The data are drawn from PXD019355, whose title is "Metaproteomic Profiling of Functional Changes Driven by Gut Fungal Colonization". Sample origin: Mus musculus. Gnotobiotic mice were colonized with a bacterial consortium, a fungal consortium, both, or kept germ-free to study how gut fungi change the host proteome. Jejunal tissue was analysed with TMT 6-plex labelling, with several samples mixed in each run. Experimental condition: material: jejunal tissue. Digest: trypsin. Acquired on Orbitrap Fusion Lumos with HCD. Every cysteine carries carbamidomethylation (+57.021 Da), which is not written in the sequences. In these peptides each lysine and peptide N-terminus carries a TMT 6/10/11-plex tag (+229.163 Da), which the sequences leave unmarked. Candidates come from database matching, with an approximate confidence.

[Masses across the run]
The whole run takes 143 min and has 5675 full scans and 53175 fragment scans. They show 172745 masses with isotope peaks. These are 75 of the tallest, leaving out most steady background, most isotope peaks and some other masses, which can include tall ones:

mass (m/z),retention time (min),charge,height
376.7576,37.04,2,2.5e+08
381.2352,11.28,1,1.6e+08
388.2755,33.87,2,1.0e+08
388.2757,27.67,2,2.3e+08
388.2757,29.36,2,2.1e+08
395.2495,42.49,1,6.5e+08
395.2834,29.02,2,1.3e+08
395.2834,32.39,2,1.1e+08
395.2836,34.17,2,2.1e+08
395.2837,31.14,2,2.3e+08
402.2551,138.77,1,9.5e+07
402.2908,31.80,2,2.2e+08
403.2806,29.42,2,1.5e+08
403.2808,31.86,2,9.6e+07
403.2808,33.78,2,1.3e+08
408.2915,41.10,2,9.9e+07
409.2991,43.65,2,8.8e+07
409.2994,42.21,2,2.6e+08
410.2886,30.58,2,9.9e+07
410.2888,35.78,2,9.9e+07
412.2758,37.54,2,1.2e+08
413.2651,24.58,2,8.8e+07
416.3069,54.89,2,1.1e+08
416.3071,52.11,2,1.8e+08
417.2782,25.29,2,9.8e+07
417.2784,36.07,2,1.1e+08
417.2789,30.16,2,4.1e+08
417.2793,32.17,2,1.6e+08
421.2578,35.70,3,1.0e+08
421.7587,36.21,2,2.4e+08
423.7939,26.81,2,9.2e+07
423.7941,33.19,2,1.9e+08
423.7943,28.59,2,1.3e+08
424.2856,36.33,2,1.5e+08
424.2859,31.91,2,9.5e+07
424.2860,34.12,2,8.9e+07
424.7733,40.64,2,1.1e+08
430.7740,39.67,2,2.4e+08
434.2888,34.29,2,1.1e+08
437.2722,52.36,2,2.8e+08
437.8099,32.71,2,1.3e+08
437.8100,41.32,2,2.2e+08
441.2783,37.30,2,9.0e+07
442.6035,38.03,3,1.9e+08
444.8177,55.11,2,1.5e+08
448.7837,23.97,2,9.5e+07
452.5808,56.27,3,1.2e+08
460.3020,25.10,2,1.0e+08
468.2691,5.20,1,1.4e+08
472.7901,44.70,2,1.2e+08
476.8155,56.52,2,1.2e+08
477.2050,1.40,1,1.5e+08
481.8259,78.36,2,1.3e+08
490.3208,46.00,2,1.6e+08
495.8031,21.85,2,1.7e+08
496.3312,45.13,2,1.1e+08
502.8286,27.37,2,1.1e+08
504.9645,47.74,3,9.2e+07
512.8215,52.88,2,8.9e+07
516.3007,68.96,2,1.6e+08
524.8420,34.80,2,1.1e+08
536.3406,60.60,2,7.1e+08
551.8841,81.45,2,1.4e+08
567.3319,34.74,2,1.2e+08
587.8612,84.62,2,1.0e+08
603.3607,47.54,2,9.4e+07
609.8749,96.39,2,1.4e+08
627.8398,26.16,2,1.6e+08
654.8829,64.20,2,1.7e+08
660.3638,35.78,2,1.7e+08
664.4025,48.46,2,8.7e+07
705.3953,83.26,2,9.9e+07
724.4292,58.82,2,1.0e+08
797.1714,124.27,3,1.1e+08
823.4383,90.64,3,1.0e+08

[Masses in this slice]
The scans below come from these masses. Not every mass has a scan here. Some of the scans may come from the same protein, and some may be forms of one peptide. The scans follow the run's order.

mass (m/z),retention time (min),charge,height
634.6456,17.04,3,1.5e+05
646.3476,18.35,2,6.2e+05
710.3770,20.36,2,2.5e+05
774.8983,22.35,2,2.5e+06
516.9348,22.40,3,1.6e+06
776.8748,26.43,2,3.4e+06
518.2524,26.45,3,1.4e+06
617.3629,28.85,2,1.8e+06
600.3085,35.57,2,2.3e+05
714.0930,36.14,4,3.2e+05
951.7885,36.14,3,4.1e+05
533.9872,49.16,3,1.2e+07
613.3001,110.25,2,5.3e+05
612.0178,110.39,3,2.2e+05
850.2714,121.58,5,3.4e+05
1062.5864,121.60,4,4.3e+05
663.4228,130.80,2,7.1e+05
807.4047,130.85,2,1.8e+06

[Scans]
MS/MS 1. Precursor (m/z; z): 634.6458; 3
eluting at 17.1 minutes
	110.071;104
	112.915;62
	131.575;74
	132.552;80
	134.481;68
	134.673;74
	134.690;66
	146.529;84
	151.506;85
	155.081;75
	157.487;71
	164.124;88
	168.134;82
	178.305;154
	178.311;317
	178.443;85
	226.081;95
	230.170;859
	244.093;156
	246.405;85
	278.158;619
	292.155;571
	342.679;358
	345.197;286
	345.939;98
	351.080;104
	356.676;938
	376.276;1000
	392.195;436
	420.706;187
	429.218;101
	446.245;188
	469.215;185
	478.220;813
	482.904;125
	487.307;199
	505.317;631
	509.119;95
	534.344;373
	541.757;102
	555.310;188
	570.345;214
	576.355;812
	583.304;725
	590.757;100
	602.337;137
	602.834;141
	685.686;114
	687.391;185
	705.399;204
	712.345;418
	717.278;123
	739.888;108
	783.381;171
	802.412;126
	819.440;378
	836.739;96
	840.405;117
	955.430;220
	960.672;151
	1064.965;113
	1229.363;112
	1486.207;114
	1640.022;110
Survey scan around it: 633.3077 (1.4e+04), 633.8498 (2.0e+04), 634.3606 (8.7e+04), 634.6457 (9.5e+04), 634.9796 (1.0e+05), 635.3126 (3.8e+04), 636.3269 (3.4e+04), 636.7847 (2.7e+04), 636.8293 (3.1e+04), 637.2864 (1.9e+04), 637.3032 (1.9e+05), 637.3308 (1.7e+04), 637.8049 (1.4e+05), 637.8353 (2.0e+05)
Top candidate: DTHEAGDQNEAEK
Probability correct: 99%
Assignments: 110.071 -> imm H | 230.170 -> tag ion | 244.093 -> internal DQ | 292.155 -> b3²⁺ | 345.197 -> b1 | 356.676 -> b4²⁺ | 376.276 -> y1 | 392.195 -> b5²⁺ | 420.706 -> b6²⁺ | 446.245 -> b2 | 469.215 -> b7-H2O²⁺ | 478.220 -> b7²⁺ | 487.307 -> y2-H2O | 505.317 -> y2 | 555.310 -> a3 | 576.355 -> y3 | 583.304 -> b3 | 590.757 -> b9-NH3²⁺ | 687.391 -> y4-H2O | 705.399 -> y4 | 712.345 -> b4 | 783.381 -> b5 | 802.412 -> y5-NH3 | 819.440 -> y5 | 840.405 -> b6 | 955.430 -> b7

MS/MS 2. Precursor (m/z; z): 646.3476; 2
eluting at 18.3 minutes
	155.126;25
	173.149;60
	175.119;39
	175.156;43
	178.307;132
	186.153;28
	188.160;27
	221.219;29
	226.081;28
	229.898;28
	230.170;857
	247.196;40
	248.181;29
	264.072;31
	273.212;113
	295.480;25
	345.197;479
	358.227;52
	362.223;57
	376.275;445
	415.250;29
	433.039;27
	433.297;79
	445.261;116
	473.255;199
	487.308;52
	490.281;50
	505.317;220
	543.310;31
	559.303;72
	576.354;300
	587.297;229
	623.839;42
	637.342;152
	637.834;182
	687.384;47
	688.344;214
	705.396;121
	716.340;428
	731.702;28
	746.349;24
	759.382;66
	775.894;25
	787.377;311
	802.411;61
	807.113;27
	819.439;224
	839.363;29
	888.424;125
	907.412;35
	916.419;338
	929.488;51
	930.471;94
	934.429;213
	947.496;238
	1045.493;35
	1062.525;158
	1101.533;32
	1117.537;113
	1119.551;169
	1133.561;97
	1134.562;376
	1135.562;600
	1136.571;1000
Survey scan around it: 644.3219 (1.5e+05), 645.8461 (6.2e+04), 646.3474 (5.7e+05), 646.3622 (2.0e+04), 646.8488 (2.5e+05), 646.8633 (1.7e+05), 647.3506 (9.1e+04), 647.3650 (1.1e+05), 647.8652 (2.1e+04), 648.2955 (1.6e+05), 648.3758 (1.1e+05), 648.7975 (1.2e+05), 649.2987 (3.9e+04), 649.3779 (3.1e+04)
Compared with scan 1, this peptide measures about 610.23 Da lighter. Recurring here: that scan's b1, y1, y2, y3, y4 and y5.
Top candidate: DQNEAEK
Probability correct: 99%
Assignments: 230.170 -> tag ion | 345.197 -> b1 | 376.275 -> y1 | 445.261 -> a2 | 473.255 -> b2 | 487.308 -> y2-H2O | 505.317 -> y2 | 559.303 -> a3 | 576.354 -> y3 | 587.297 -> b3 | 637.342 -> prec-H2O²⁺ | 637.834 -> prec-NH3²⁺ | 687.384 -> y4-H2O | 688.344 -> a4 | 705.396 -> y4 | 716.340 -> b4 | 759.382 -> a5 | 787.377 -> b5 | 802.411 -> y5-NH3 | 819.439 -> y5 | 888.424 -> a6 | 916.419 -> b6 | 929.488 -> y6-H2O | 930.471 -> y6-NH3 | 947.496 -> y6

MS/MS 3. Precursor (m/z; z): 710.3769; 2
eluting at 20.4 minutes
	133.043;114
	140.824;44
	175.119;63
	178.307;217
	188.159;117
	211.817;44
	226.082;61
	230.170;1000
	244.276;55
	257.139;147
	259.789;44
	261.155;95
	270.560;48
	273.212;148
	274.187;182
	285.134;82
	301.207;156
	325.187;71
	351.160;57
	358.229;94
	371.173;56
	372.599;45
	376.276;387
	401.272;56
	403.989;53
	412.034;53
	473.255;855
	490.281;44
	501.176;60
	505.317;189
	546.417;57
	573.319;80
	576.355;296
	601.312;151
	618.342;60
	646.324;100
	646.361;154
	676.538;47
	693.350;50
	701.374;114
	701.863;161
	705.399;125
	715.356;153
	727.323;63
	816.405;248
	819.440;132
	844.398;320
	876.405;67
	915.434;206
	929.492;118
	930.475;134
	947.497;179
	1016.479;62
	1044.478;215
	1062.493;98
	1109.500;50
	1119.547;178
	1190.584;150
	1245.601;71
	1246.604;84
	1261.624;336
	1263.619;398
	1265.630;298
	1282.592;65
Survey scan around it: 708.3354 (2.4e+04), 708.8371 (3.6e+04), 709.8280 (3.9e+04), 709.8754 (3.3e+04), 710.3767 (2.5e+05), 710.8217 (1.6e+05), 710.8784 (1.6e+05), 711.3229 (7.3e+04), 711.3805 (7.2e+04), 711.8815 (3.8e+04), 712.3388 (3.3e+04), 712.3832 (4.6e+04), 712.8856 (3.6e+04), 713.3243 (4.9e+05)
Relative to scan 2, this peptide measures about 128.06 Da heavier. Recurring here: that scan's y1, y2, y3, y4, y5 and y6. Shifted by that mass: scan 2's b1 to 473.255 (b3 here), b2 to 601.312 (b4 here), b3 to 715.356 (b5 here), b4 to 844.398 (b6 here), b5 to 915.434 (b7 here).
Top candidate: AGDQNEAEK
Probability correct: 99%
Assignments: 230.170 -> tag ion | 273.212 -> a1 | 301.207 -> b1 | 358.229 -> b2 | 376.276 -> y1 | 473.255 -> b3 | 505.317 -> y2 | 573.319 -> a4 | 576.355 -> y3 | 601.312 -> b4 | 701.374 -> prec-H2O²⁺ | 701.863 -> prec-NH3²⁺ | 705.399 -> y4 | 715.356 -> b5 | 816.405 -> a6 | 819.440 -> y5 | 844.398 -> b6 | 915.434 -> b7 | 929.492 -> y6-H2O | 930.475 -> y6-NH3 | 947.497 -> y6 | 1016.479 -> a8 | 1044.478 -> b8 | 1119.547 -> y8

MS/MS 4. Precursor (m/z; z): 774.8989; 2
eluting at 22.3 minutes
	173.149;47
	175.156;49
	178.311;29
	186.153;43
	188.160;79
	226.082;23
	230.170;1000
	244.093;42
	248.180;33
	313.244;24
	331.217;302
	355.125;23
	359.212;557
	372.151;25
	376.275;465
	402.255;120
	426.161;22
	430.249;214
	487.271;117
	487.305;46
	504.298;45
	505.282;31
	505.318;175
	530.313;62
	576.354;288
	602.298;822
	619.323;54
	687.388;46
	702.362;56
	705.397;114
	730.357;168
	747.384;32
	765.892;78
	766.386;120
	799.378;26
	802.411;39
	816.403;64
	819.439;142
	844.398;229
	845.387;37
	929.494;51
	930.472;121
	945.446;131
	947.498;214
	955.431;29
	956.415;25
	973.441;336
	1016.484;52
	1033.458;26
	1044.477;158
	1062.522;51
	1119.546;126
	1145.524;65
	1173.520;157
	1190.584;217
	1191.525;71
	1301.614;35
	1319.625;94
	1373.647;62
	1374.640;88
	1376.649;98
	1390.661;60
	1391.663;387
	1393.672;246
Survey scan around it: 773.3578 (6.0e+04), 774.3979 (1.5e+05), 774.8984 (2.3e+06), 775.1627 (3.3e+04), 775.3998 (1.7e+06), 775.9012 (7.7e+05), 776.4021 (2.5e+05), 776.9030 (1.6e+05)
Relative to scan 3, the neutral mass is about 129.04 Da heavier. Recurring here: that scan's y1, y2, y3, y4, y5, y6 and y8. Moved by the same mass: scan 3's b1 to 430.249 (b2 here), b2 to 487.271 (b3 here), b3 to 602.298 (b4 here), b4 to 730.357 (b5 here), b5 to 844.398 (b6 here).
Top candidate: EAGDQNEAEK
Probability correct: 99%
Assignments: 230.170 -> tag ion | 244.093 -> internal DQ | 331.217 -> a1 | 359.212 -> b1 | 372.151 -> internal QNE | 376.275 -> y1 | 402.255 -> a2 | 430.249 -> b2 | 487.271 -> b3 | 487.305 -> y2-H2O | 505.318 -> y2 | 576.354 -> y3 | 602.298 -> b4 | 687.388 -> y4-H2O | 702.362 -> a5 | 705.397 -> y4 | 730.357 -> b5 | 765.892 -> prec-H2O²⁺ | 766.386 -> prec-NH3²⁺ | 802.411 -> y5-NH3 | 816.403 -> a6 | 819.439 -> y5 | 844.398 -> b6 | 929.494 -> y6-H2O | 930.472 -> y6-NH3 | 945.446 -> a7 | 947.498 -> y6 | 955.431 -> b7-H2O | 956.415 -> b7-NH3 | 973.441 -> b7 | 1016.484 -> a8 | 1044.477 -> b8 | 1062.522 -> y7 | 1119.546 -> y8 | 1145.524 -> a9 | 1173.520 -> b9 | 1190.584 -> y9

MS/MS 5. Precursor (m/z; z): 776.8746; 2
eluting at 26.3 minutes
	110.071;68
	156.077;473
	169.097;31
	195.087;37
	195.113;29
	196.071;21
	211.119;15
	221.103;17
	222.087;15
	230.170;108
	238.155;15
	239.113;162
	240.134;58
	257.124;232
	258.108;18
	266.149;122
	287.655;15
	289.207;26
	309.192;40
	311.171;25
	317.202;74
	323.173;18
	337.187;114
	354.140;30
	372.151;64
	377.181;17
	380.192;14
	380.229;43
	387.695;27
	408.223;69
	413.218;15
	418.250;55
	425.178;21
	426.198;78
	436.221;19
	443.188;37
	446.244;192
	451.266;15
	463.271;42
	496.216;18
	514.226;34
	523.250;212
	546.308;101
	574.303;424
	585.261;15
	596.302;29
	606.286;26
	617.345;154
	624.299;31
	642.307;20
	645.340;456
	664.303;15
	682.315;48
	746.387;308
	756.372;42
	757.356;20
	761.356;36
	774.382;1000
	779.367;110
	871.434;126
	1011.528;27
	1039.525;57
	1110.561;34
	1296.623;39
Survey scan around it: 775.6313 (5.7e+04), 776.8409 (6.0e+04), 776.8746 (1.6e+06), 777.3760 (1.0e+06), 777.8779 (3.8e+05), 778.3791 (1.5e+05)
Top candidate: SEQAEPPAAADTH
Probability correct: 99%
Assignments: 110.071 -> imm H | 156.077 -> y1 | 169.097 -> internal PA | 195.113 -> internal PP | 230.170 -> tag ion | 239.113 -> y2-H2O | 240.134 -> internal PAA | 257.124 -> y2 | 258.108 -> internal EQ | 266.149 -> internal PPA | 289.207 -> a1 | 311.171 -> internal PAAA | 317.202 -> b1 | 337.187 -> internal PPAA | 354.140 -> y3-H2O | 372.151 -> y3 | 408.223 -> internal PPAAA | 418.250 -> a2 | 425.178 -> y4-H2O | 426.198 -> internal QAEP | 443.188 -> y4 | 446.244 -> b2 | 496.216 -> y5-H2O | 514.226 -> y5 | 523.250 -> internal PPAAAD | 546.308 -> a3 | 574.303 -> b3 | 585.261 -> y6 | 617.345 -> a4 | 645.340 -> b4 | 664.303 -> y7-H2O | 682.315 -> y7 | 746.387 -> a5 | 756.372 -> b5-H2O | 757.356 -> b5-NH3 | 761.356 -> y8-H2O | 774.382 -> b5 | 779.367 -> y8 | 871.434 -> b6 | 1011.528 -> a8 | 1039.525 -> b8 | 1110.561 -> b9 | 1296.623 -> b11

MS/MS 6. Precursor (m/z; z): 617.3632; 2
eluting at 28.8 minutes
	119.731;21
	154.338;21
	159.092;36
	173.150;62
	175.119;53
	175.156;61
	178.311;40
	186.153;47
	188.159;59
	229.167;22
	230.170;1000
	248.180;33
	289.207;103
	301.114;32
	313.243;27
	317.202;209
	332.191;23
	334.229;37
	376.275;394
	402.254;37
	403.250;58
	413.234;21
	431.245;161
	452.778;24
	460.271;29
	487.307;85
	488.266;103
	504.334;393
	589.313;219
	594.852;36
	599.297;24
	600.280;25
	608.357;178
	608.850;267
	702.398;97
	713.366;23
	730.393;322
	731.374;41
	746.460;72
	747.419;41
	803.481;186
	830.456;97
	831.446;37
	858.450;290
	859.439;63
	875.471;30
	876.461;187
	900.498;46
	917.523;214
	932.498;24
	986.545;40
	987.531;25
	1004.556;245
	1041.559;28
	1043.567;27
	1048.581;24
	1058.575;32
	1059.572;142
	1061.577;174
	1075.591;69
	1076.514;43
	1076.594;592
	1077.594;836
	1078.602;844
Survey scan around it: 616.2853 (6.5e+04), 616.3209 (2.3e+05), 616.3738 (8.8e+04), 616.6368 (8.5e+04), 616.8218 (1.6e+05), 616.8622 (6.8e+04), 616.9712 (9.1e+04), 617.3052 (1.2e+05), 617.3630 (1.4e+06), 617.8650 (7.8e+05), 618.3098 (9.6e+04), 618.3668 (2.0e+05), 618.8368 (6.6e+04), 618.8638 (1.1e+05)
Top candidate: SNGEIQK
Probability correct: 95%
Assignments: 230.170 -> tag ion | 289.207 -> a1 | 301.114 -> internal NGE | 317.202 -> b1 | 376.275 -> y1 | 403.250 -> a2 | 413.234 -> b2-H2O | 431.245 -> b2 | 460.271 -> a3 | 487.307 -> y2-NH3 | 488.266 -> b3 | 504.334 -> y2 | 599.297 -> b4-H2O | 600.280 -> b4-NH3 | 608.357 -> prec-H2O²⁺ | 608.850 -> prec-NH3²⁺ | 702.398 -> a5 | 713.366 -> b5-NH3 | 730.393 -> b5 | 746.460 -> y4 | 803.481 -> y5 | 830.456 -> a6 | 858.450 -> b6 | 900.498 -> y6-NH3 | 917.523 -> y6

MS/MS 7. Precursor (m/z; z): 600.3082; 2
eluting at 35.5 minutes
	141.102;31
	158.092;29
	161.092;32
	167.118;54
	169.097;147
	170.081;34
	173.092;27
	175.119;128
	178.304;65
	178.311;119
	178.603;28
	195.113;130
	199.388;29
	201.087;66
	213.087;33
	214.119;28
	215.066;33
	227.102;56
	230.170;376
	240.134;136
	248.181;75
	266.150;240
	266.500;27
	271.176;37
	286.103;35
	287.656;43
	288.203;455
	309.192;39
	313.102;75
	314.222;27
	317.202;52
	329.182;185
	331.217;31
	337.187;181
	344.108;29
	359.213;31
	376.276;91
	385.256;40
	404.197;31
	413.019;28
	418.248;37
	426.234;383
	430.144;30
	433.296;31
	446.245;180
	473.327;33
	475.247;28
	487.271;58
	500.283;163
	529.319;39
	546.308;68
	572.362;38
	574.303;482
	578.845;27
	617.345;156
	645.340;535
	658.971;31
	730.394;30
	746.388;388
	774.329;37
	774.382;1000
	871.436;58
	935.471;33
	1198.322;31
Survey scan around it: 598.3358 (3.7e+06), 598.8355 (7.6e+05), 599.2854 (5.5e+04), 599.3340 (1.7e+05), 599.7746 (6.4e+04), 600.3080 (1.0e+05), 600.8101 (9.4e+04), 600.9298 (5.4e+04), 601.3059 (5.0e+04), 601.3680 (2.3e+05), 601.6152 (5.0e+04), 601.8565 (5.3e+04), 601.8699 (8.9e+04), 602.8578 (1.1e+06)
Compared with scan 5, the neutral mass is about 353.13 Da lighter. Recurring here: that scan's b1, b2, b3, b4, b5 and b6. Shifted by that mass: scan 5's y5 to 161.092 (y2 here), y7 to 329.182 (y4 here), y8 to 426.234 (y5 here).
Top candidate: SEQAEPPAAA
Probability correct: 99%
Assignments: 141.102 -> internal PA-CO | 161.092 -> y2 | 167.118 -> internal PP-CO | 169.097 -> internal PA | 173.092 -> internal AE-CO | 195.113 -> internal PP | 201.087 -> internal AE | 214.119 -> y3-H2O | 227.102 -> internal EP | 230.170 -> tag ion | 240.134 -> internal PAA | 266.150 -> internal PPA | 317.202 -> b1 | 329.182 -> y4 | 337.187 -> internal PPAA | 418.248 -> a2 | 426.234 -> y5 | 446.245 -> b2 | 546.308 -> a3 | 574.303 -> b3 | 617.345 -> a4 | 645.340 -> b4 | 746.388 -> a5 | 774.382 -> b5 | 871.436 -> b6

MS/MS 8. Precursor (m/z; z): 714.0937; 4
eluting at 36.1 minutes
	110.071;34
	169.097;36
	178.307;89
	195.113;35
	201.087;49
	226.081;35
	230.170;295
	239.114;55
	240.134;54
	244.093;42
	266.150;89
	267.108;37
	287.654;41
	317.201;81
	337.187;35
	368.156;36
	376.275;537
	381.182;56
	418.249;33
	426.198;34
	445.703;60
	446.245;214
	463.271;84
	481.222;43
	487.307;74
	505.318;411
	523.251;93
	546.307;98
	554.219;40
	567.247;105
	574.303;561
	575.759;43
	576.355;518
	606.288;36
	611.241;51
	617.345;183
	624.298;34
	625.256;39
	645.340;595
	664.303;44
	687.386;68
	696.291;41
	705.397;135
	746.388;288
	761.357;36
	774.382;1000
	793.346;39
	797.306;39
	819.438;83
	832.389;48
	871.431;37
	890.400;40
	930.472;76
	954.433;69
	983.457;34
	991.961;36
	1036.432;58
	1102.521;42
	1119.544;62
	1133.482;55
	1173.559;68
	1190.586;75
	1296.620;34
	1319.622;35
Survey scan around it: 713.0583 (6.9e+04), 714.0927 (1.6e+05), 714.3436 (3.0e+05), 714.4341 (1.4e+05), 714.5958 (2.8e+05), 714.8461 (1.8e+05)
Relative to scan 1, the neutral mass is about 951.43 Da heavier. Recurring here: that scan's y1, y2, y3, y4 and y5. Shifted by that mass, divided by the ion's charge: scan 1's b1 to 1296.620 (b11 here), b4²⁺ to 832.389 (b14²⁺ here).
Top candidate: SEQAEPPAAADTHEAGDQNEAEK
Probability correct: 99%
Assignments: 110.071 -> imm H | 169.097 -> internal PA | 195.113 -> internal PP | 201.087 -> internal AE | 230.170 -> tag ion | 239.114 -> internal TH | 240.134 -> internal PAA | 244.093 -> internal DQ | 266.150 -> internal PPA | 267.108 -> internal HE | 317.201 -> b1 | 337.187 -> internal PPAA | 368.156 -> internal THE | 376.275 -> y1 | 418.249 -> a2 | 426.198 -> internal QAEP | 446.245 -> b2 | 487.307 -> y2-H2O | 505.318 -> y2 | 523.251 -> y7-NH3²⁺ | 546.307 -> a3 | 574.303 -> b3 | 576.355 -> y3 | 617.345 -> a4 | 645.340 -> b4 | 687.386 -> y4-H2O | 705.397 -> y4 | 746.388 -> a5 | 774.382 -> b5 | 819.438 -> y5 | 832.389 -> b14²⁺ | 871.431 -> b6 | 930.472 -> y6-NH3 | 983.457 -> y17-NH3²⁺ | 991.961 -> y17²⁺ | 1102.521 -> y8-NH3 | 1119.544 -> y8 | 1173.559 -> y9-NH3 | 1190.586 -> y9 | 1296.620 -> b11 | 1319.622 -> y10

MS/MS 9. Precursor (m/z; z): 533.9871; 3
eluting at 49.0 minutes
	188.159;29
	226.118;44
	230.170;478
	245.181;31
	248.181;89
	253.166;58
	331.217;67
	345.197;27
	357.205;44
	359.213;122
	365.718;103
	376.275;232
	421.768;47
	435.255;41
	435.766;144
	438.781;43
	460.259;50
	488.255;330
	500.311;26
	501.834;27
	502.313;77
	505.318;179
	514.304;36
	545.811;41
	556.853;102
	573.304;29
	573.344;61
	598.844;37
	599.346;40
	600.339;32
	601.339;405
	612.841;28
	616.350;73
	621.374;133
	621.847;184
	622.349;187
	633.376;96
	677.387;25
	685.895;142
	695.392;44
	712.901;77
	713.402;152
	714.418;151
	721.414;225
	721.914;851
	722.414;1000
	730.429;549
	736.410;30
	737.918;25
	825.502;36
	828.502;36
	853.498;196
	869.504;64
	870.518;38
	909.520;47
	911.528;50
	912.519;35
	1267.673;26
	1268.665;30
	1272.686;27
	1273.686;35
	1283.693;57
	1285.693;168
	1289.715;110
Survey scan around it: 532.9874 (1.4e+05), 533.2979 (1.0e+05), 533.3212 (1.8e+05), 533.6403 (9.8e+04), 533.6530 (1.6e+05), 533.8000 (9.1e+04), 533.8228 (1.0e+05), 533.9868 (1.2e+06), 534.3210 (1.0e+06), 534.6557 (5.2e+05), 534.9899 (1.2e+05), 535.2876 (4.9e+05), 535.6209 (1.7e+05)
Top candidate: EELLRPQEK
Probability correct: 99%
Assignments: 226.118 -> internal PQ | 230.170 -> tag ion | 253.166 -> y2²⁺ | 331.217 -> a1 | 357.205 -> y4-NH3²⁺ | 359.213 -> b1 | 365.718 -> y4²⁺ | 376.275 -> y1 | 435.255 -> y5-NH3²⁺ | 435.766 -> b5²⁺ | 460.259 -> a2 | 488.255 -> b2 | 500.311 -> y6²⁺ | 505.318 -> y2 | 556.853 -> y7²⁺ | 573.344 -> a3 | 601.339 -> b3 | 612.841 -> b8²⁺ | 616.350 -> y3-NH3 | 621.374 -> y8²⁺ | 633.376 -> y3 | 713.402 -> y4-NH3 | 714.418 -> b4 | 730.429 -> y4 | 853.498 -> b5-NH3 | 869.504 -> y5-NH3 | 870.518 -> b5

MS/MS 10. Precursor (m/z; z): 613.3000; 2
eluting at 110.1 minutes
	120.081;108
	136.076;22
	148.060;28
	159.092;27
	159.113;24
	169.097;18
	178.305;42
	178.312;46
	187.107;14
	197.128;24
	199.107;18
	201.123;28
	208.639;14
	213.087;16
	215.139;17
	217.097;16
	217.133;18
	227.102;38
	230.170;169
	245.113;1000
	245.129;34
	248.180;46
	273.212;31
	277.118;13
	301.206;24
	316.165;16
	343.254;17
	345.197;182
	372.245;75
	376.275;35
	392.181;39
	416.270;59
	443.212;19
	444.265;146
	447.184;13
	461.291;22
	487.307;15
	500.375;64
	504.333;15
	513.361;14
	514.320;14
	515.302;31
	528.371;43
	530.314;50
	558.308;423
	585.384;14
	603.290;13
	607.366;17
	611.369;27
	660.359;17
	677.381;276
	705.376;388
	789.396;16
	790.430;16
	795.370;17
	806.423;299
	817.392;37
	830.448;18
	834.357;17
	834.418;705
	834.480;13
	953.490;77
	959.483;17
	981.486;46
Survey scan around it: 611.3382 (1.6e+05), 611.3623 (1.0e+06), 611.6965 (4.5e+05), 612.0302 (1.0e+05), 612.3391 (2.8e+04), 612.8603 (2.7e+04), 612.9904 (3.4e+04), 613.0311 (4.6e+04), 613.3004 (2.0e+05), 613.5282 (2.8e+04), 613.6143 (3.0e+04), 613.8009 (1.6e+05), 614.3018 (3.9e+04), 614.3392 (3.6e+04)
Top candidate: DVNFEFPE
Probability correct: 99%
Assignments: 120.081 -> imm F | 148.060 -> y1 | 217.133 -> internal FP-CO | 227.102 -> y2-H2O | 230.170 -> tag ion | 245.113 -> y2 | 245.129 -> internal FP | 277.118 -> internal FE | 345.197 -> b1 | 392.181 -> y3 | 416.270 -> a2 | 444.265 -> b2 | 530.314 -> a3 | 558.308 -> b3 | 677.381 -> a4 | 705.376 -> b4 | 806.423 -> a5 | 817.392 -> b5-NH3 | 834.418 -> b5 | 953.490 -> a6 | 981.486 -> b6

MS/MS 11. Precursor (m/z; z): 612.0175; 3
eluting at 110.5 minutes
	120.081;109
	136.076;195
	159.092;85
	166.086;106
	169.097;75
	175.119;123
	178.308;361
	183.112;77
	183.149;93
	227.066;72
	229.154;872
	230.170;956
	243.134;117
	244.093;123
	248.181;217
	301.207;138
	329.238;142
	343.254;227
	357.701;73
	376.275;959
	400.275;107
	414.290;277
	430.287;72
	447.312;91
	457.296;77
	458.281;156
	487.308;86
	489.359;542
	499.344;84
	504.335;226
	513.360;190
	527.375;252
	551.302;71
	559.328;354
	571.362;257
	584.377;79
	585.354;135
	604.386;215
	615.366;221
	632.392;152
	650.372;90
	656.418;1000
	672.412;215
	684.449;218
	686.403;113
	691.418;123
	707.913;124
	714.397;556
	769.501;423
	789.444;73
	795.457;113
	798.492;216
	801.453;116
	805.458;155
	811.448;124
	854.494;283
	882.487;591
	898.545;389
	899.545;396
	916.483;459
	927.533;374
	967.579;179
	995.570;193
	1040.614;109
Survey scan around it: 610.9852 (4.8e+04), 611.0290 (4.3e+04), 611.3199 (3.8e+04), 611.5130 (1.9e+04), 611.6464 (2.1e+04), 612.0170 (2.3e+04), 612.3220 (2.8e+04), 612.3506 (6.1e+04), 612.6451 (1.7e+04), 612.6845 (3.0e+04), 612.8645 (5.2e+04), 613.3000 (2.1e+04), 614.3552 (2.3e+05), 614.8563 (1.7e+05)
Top candidate: ALLELEMNSDLK
Probability correct: 99%
Assignments: 230.170 -> tag ion | 301.207 -> b1 | 376.275 -> y1 | 414.290 -> b2 | 489.359 -> y2 | 527.375 -> b3 | 604.386 -> y3 | 656.418 -> b4 | 691.418 -> y4 | 769.501 -> b5 | 805.458 -> y5 | 898.545 -> b6 | 899.545 -> b6 isotope

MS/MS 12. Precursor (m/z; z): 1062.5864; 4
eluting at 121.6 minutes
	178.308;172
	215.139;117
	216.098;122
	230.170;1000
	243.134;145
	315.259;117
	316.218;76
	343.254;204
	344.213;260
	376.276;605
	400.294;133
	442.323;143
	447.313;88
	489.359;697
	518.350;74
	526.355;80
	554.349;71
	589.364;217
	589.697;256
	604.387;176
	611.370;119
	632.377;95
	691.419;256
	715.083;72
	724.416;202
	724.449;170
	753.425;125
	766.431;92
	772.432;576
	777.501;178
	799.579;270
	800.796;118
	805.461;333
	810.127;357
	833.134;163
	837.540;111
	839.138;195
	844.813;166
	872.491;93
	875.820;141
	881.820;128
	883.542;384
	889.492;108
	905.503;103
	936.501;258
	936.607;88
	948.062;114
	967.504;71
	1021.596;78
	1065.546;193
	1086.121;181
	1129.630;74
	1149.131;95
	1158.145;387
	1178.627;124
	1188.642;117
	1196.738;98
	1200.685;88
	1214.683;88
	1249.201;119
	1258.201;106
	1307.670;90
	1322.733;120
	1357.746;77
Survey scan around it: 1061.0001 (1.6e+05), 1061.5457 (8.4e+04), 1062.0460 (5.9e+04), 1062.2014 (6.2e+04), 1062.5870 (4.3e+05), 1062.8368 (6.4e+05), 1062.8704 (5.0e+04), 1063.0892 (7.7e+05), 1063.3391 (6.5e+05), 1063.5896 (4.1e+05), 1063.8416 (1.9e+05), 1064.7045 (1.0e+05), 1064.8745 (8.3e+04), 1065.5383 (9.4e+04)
Against scan 11, this peptide measures about 2413.29 Da heavier. Shared peaks include scan 11's y1, y2, y3, y4 and y5.
Top candidate: IVKPNGEKPDEFESGISQALLELEMNSDLK
Probability correct: 99%
Assignments: 215.139 -> internal LE-CO | 216.098 -> internal SQ | 230.170 -> tag ion | 243.134 -> internal LE | 315.259 -> a1 | 343.254 -> b1 | 376.276 -> y1 | 400.294 -> b3²⁺ | 442.323 -> b2 | 489.359 -> y2 | 589.364 -> b10³⁺ | 589.697 -> b10³⁺ isotope | 604.387 -> y3 | 632.377 -> b11³⁺ | 691.419 -> y4 | 724.416 -> b13³⁺ | 753.425 -> b14³⁺ | 772.432 -> b15³⁺ | 777.501 -> b8²⁺ | 799.579 -> b3 | 805.461 -> y5 | 810.127 -> b16³⁺ | 839.138 -> b17³⁺ | 881.820 -> b18³⁺ | 883.542 -> b10²⁺ | 905.503 -> b19³⁺ | 936.501 -> y6 | 948.062 -> b11²⁺ | 1021.596 -> b12²⁺ | 1065.546 -> y7 | 1086.121 -> b13²⁺ | 1129.630 -> b14²⁺ | 1149.131 -> b15-H2O²⁺ | 1158.145 -> b15²⁺ | 1178.627 -> y8 | 1196.738 -> b7 | 1214.683 -> b16²⁺ | 1249.201 -> b17-H2O²⁺ | 1258.201 -> b17²⁺ | 1307.670 -> y9 | 1357.746 -> b19²⁺

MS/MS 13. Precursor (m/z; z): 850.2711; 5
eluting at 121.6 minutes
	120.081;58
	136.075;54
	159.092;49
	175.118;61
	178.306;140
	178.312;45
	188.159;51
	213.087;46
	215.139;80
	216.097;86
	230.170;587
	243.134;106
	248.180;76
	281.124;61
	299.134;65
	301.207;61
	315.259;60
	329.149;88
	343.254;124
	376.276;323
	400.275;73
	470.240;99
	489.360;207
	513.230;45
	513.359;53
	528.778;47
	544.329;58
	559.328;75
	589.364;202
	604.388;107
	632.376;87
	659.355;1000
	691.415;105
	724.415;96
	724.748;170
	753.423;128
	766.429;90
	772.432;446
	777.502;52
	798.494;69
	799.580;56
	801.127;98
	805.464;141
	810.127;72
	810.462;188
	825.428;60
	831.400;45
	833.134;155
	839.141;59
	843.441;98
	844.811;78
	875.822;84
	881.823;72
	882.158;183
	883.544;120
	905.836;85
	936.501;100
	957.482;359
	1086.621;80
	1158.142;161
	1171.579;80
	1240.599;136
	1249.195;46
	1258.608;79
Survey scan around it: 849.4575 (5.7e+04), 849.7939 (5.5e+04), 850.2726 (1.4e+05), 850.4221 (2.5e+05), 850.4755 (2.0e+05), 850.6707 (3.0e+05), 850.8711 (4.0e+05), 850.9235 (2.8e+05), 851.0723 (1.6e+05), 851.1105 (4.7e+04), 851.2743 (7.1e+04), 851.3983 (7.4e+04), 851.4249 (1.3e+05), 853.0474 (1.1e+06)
Same neutral mass as scan 12, at another charge and at about the same time. Shared peaks include scan 12's b17³⁺, b18³⁺, y1, y2, y3, y4, y5 and y6.
Top candidate: IVKPNGEKPDEFESGISQALLELEMNSDLK
Probability correct: 99%
Assignments: 120.081 -> imm F | 230.170 -> tag ion | 315.259 -> a1 | 343.254 -> b1 | 376.276 -> y1 | 489.360 -> y2 | 544.329 -> internal GEK | 589.364 -> b10³⁺ | 604.388 -> y3 | 632.376 -> b11³⁺ | 691.415 -> y4 | 724.415 -> b13³⁺ | 724.748 -> b13³⁺ isotope | 753.423 -> b14³⁺ | 772.432 -> b15³⁺ | 777.502 -> b8²⁺ | 799.580 -> b3 | 805.464 -> y5 | 810.127 -> b16³⁺ | 810.462 -> b16³⁺ isotope | 839.141 -> b17³⁺ | 881.823 -> b18³⁺ | 882.158 -> b18³⁺ isotope | 883.544 -> b10²⁺ | 936.501 -> y6 | 1158.142 -> b15²⁺ | 1249.195 -> b17-H2O²⁺

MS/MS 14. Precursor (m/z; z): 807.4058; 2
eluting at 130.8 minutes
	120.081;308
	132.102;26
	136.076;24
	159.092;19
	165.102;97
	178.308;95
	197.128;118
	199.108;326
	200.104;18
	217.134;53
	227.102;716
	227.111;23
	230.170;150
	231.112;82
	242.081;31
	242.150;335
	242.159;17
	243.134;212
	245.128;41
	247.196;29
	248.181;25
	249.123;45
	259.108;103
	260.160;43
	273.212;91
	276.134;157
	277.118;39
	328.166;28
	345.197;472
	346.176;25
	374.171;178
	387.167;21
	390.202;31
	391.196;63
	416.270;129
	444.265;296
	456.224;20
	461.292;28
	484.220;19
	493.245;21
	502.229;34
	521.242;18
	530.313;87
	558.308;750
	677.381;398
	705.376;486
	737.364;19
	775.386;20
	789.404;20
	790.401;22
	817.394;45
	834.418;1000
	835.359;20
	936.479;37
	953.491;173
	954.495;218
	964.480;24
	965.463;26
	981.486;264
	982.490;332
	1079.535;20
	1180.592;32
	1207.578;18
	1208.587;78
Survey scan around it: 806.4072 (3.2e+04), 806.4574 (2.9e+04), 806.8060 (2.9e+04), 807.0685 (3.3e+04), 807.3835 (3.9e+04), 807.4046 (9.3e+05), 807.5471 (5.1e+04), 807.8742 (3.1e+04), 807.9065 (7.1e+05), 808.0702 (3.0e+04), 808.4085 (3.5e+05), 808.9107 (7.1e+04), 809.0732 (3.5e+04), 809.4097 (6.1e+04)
Compared with scan 10, the neutral mass is about 388.21 Da heavier. The peaks in common include scan 10's b1, b2, b3, b4, b5 and b6.
Top candidate: DVNFEFPEFQL
Probability correct: 99%
Assignments: 120.081 -> imm F | 132.102 -> y1 | 199.108 -> internal PE-CO | 217.134 -> internal FP-CO | 227.102 -> internal PE | 230.170 -> tag ion | 242.150 -> y2-H2O | 243.134 -> y2-NH3 | 245.128 -> internal FP | 249.123 -> internal FE-CO | 259.108 -> internal FE-H2O | 260.160 -> y2 | 276.134 -> internal FQ | 277.118 -> internal FE | 345.197 -> b1 | 374.171 -> internal EFP | 390.202 -> y3-NH3 | 416.270 -> a2 | 444.265 -> b2 | 502.229 -> internal PEFQ | 521.242 -> internal FEFP | 530.313 -> a3 | 558.308 -> b3 | 677.381 -> a4 | 705.376 -> b4 | 817.394 -> b5-NH3 | 834.418 -> b5 | 953.491 -> a6 | 981.486 -> b6 | 1207.578 -> b8

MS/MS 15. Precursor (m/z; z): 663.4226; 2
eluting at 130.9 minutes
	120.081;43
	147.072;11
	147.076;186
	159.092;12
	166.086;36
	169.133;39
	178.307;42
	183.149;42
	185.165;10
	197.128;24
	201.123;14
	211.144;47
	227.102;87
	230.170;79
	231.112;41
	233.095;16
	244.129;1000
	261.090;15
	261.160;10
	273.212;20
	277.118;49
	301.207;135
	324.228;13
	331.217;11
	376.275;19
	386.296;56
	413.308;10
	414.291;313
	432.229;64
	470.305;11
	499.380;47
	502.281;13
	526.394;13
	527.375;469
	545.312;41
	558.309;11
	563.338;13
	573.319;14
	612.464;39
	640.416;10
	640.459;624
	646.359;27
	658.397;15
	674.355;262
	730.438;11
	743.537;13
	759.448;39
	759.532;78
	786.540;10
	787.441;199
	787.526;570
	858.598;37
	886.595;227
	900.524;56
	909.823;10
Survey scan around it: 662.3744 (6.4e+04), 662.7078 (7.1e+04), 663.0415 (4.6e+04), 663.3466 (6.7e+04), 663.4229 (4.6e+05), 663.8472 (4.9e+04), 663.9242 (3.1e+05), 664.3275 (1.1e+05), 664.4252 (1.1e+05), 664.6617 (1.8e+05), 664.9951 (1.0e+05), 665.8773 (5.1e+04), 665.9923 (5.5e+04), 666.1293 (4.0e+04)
Top candidate: AIIIFVPVPQ
Probability correct: 99%
Assignments: 120.081 -> imm F | 147.076 -> y1 | 169.133 -> internal VP-CO | 197.128 -> internal VP | 227.102 -> y2-NH3 | 230.170 -> tag ion | 244.129 -> y2 | 261.160 -> internal IF | 273.212 -> a1 | 301.207 -> b1 | 386.296 -> a2 | 414.291 -> b2 | 499.380 -> a3 | 527.375 -> b3 | 612.464 -> a4 | 640.459 -> b4 | 759.532 -> a5 | 787.526 -> b5 | 858.598 -> a6 | 886.595 -> b6

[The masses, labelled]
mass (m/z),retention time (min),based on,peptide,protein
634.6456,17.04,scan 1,DTHEAGDQNEAEK,Nherf1
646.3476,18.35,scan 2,DQNEAEK,Nherf1
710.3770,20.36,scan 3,AGDQNEAEK,Nherf1
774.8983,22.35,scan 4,EAGDQNEAEK,Nherf1
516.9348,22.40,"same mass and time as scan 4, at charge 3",EAGDQNEAEK,Nherf1
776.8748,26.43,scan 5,SEQAEPPAAADTH,Nherf1
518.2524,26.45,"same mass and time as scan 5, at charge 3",SEQAEPPAAADTH,Nherf1
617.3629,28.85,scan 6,SNGEIQK,Nherf1
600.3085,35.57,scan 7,SEQAEPPAAA,Nherf1
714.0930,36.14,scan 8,SEQAEPPAAADTHEAGDQNEAEK,Nherf1
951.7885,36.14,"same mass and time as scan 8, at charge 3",SEQAEPPAAADTHEAGDQNEAEK,Nherf1
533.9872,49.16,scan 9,EELLRPQEK,Nherf1
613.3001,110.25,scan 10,DVNFEFPE,Rps7
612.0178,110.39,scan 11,ALLELEMNSDLK,Rps7
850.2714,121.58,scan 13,IVKPNGEKPDEFESGISQALLELEMNSDLK,Rps7
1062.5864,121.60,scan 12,IVKPNGEKPDEFESGISQALLELEMNSDLK,Rps7
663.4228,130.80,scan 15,AIIIFVPVPQ,Rps7
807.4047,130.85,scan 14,DVNFEFPEFQL,Rps7

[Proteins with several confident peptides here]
- Scans 1, 2, 3, 4, 5, 6, 7, 8 and 9: 9 peptides of Na(+)/H(+) exchange regulatory cofactor NHE-RF1 (Nherf1, P70441). These scans cover residues 108-139 and 255-261 of its 355 residues.
- Scans 10, 11, 12, 13, 14 and 15: 5 peptides of Small ribosomal subunit protein eS7 (Rps7, P62082). These scans cover residues 8-37, 59-68 and 184-194 of its 194 residues.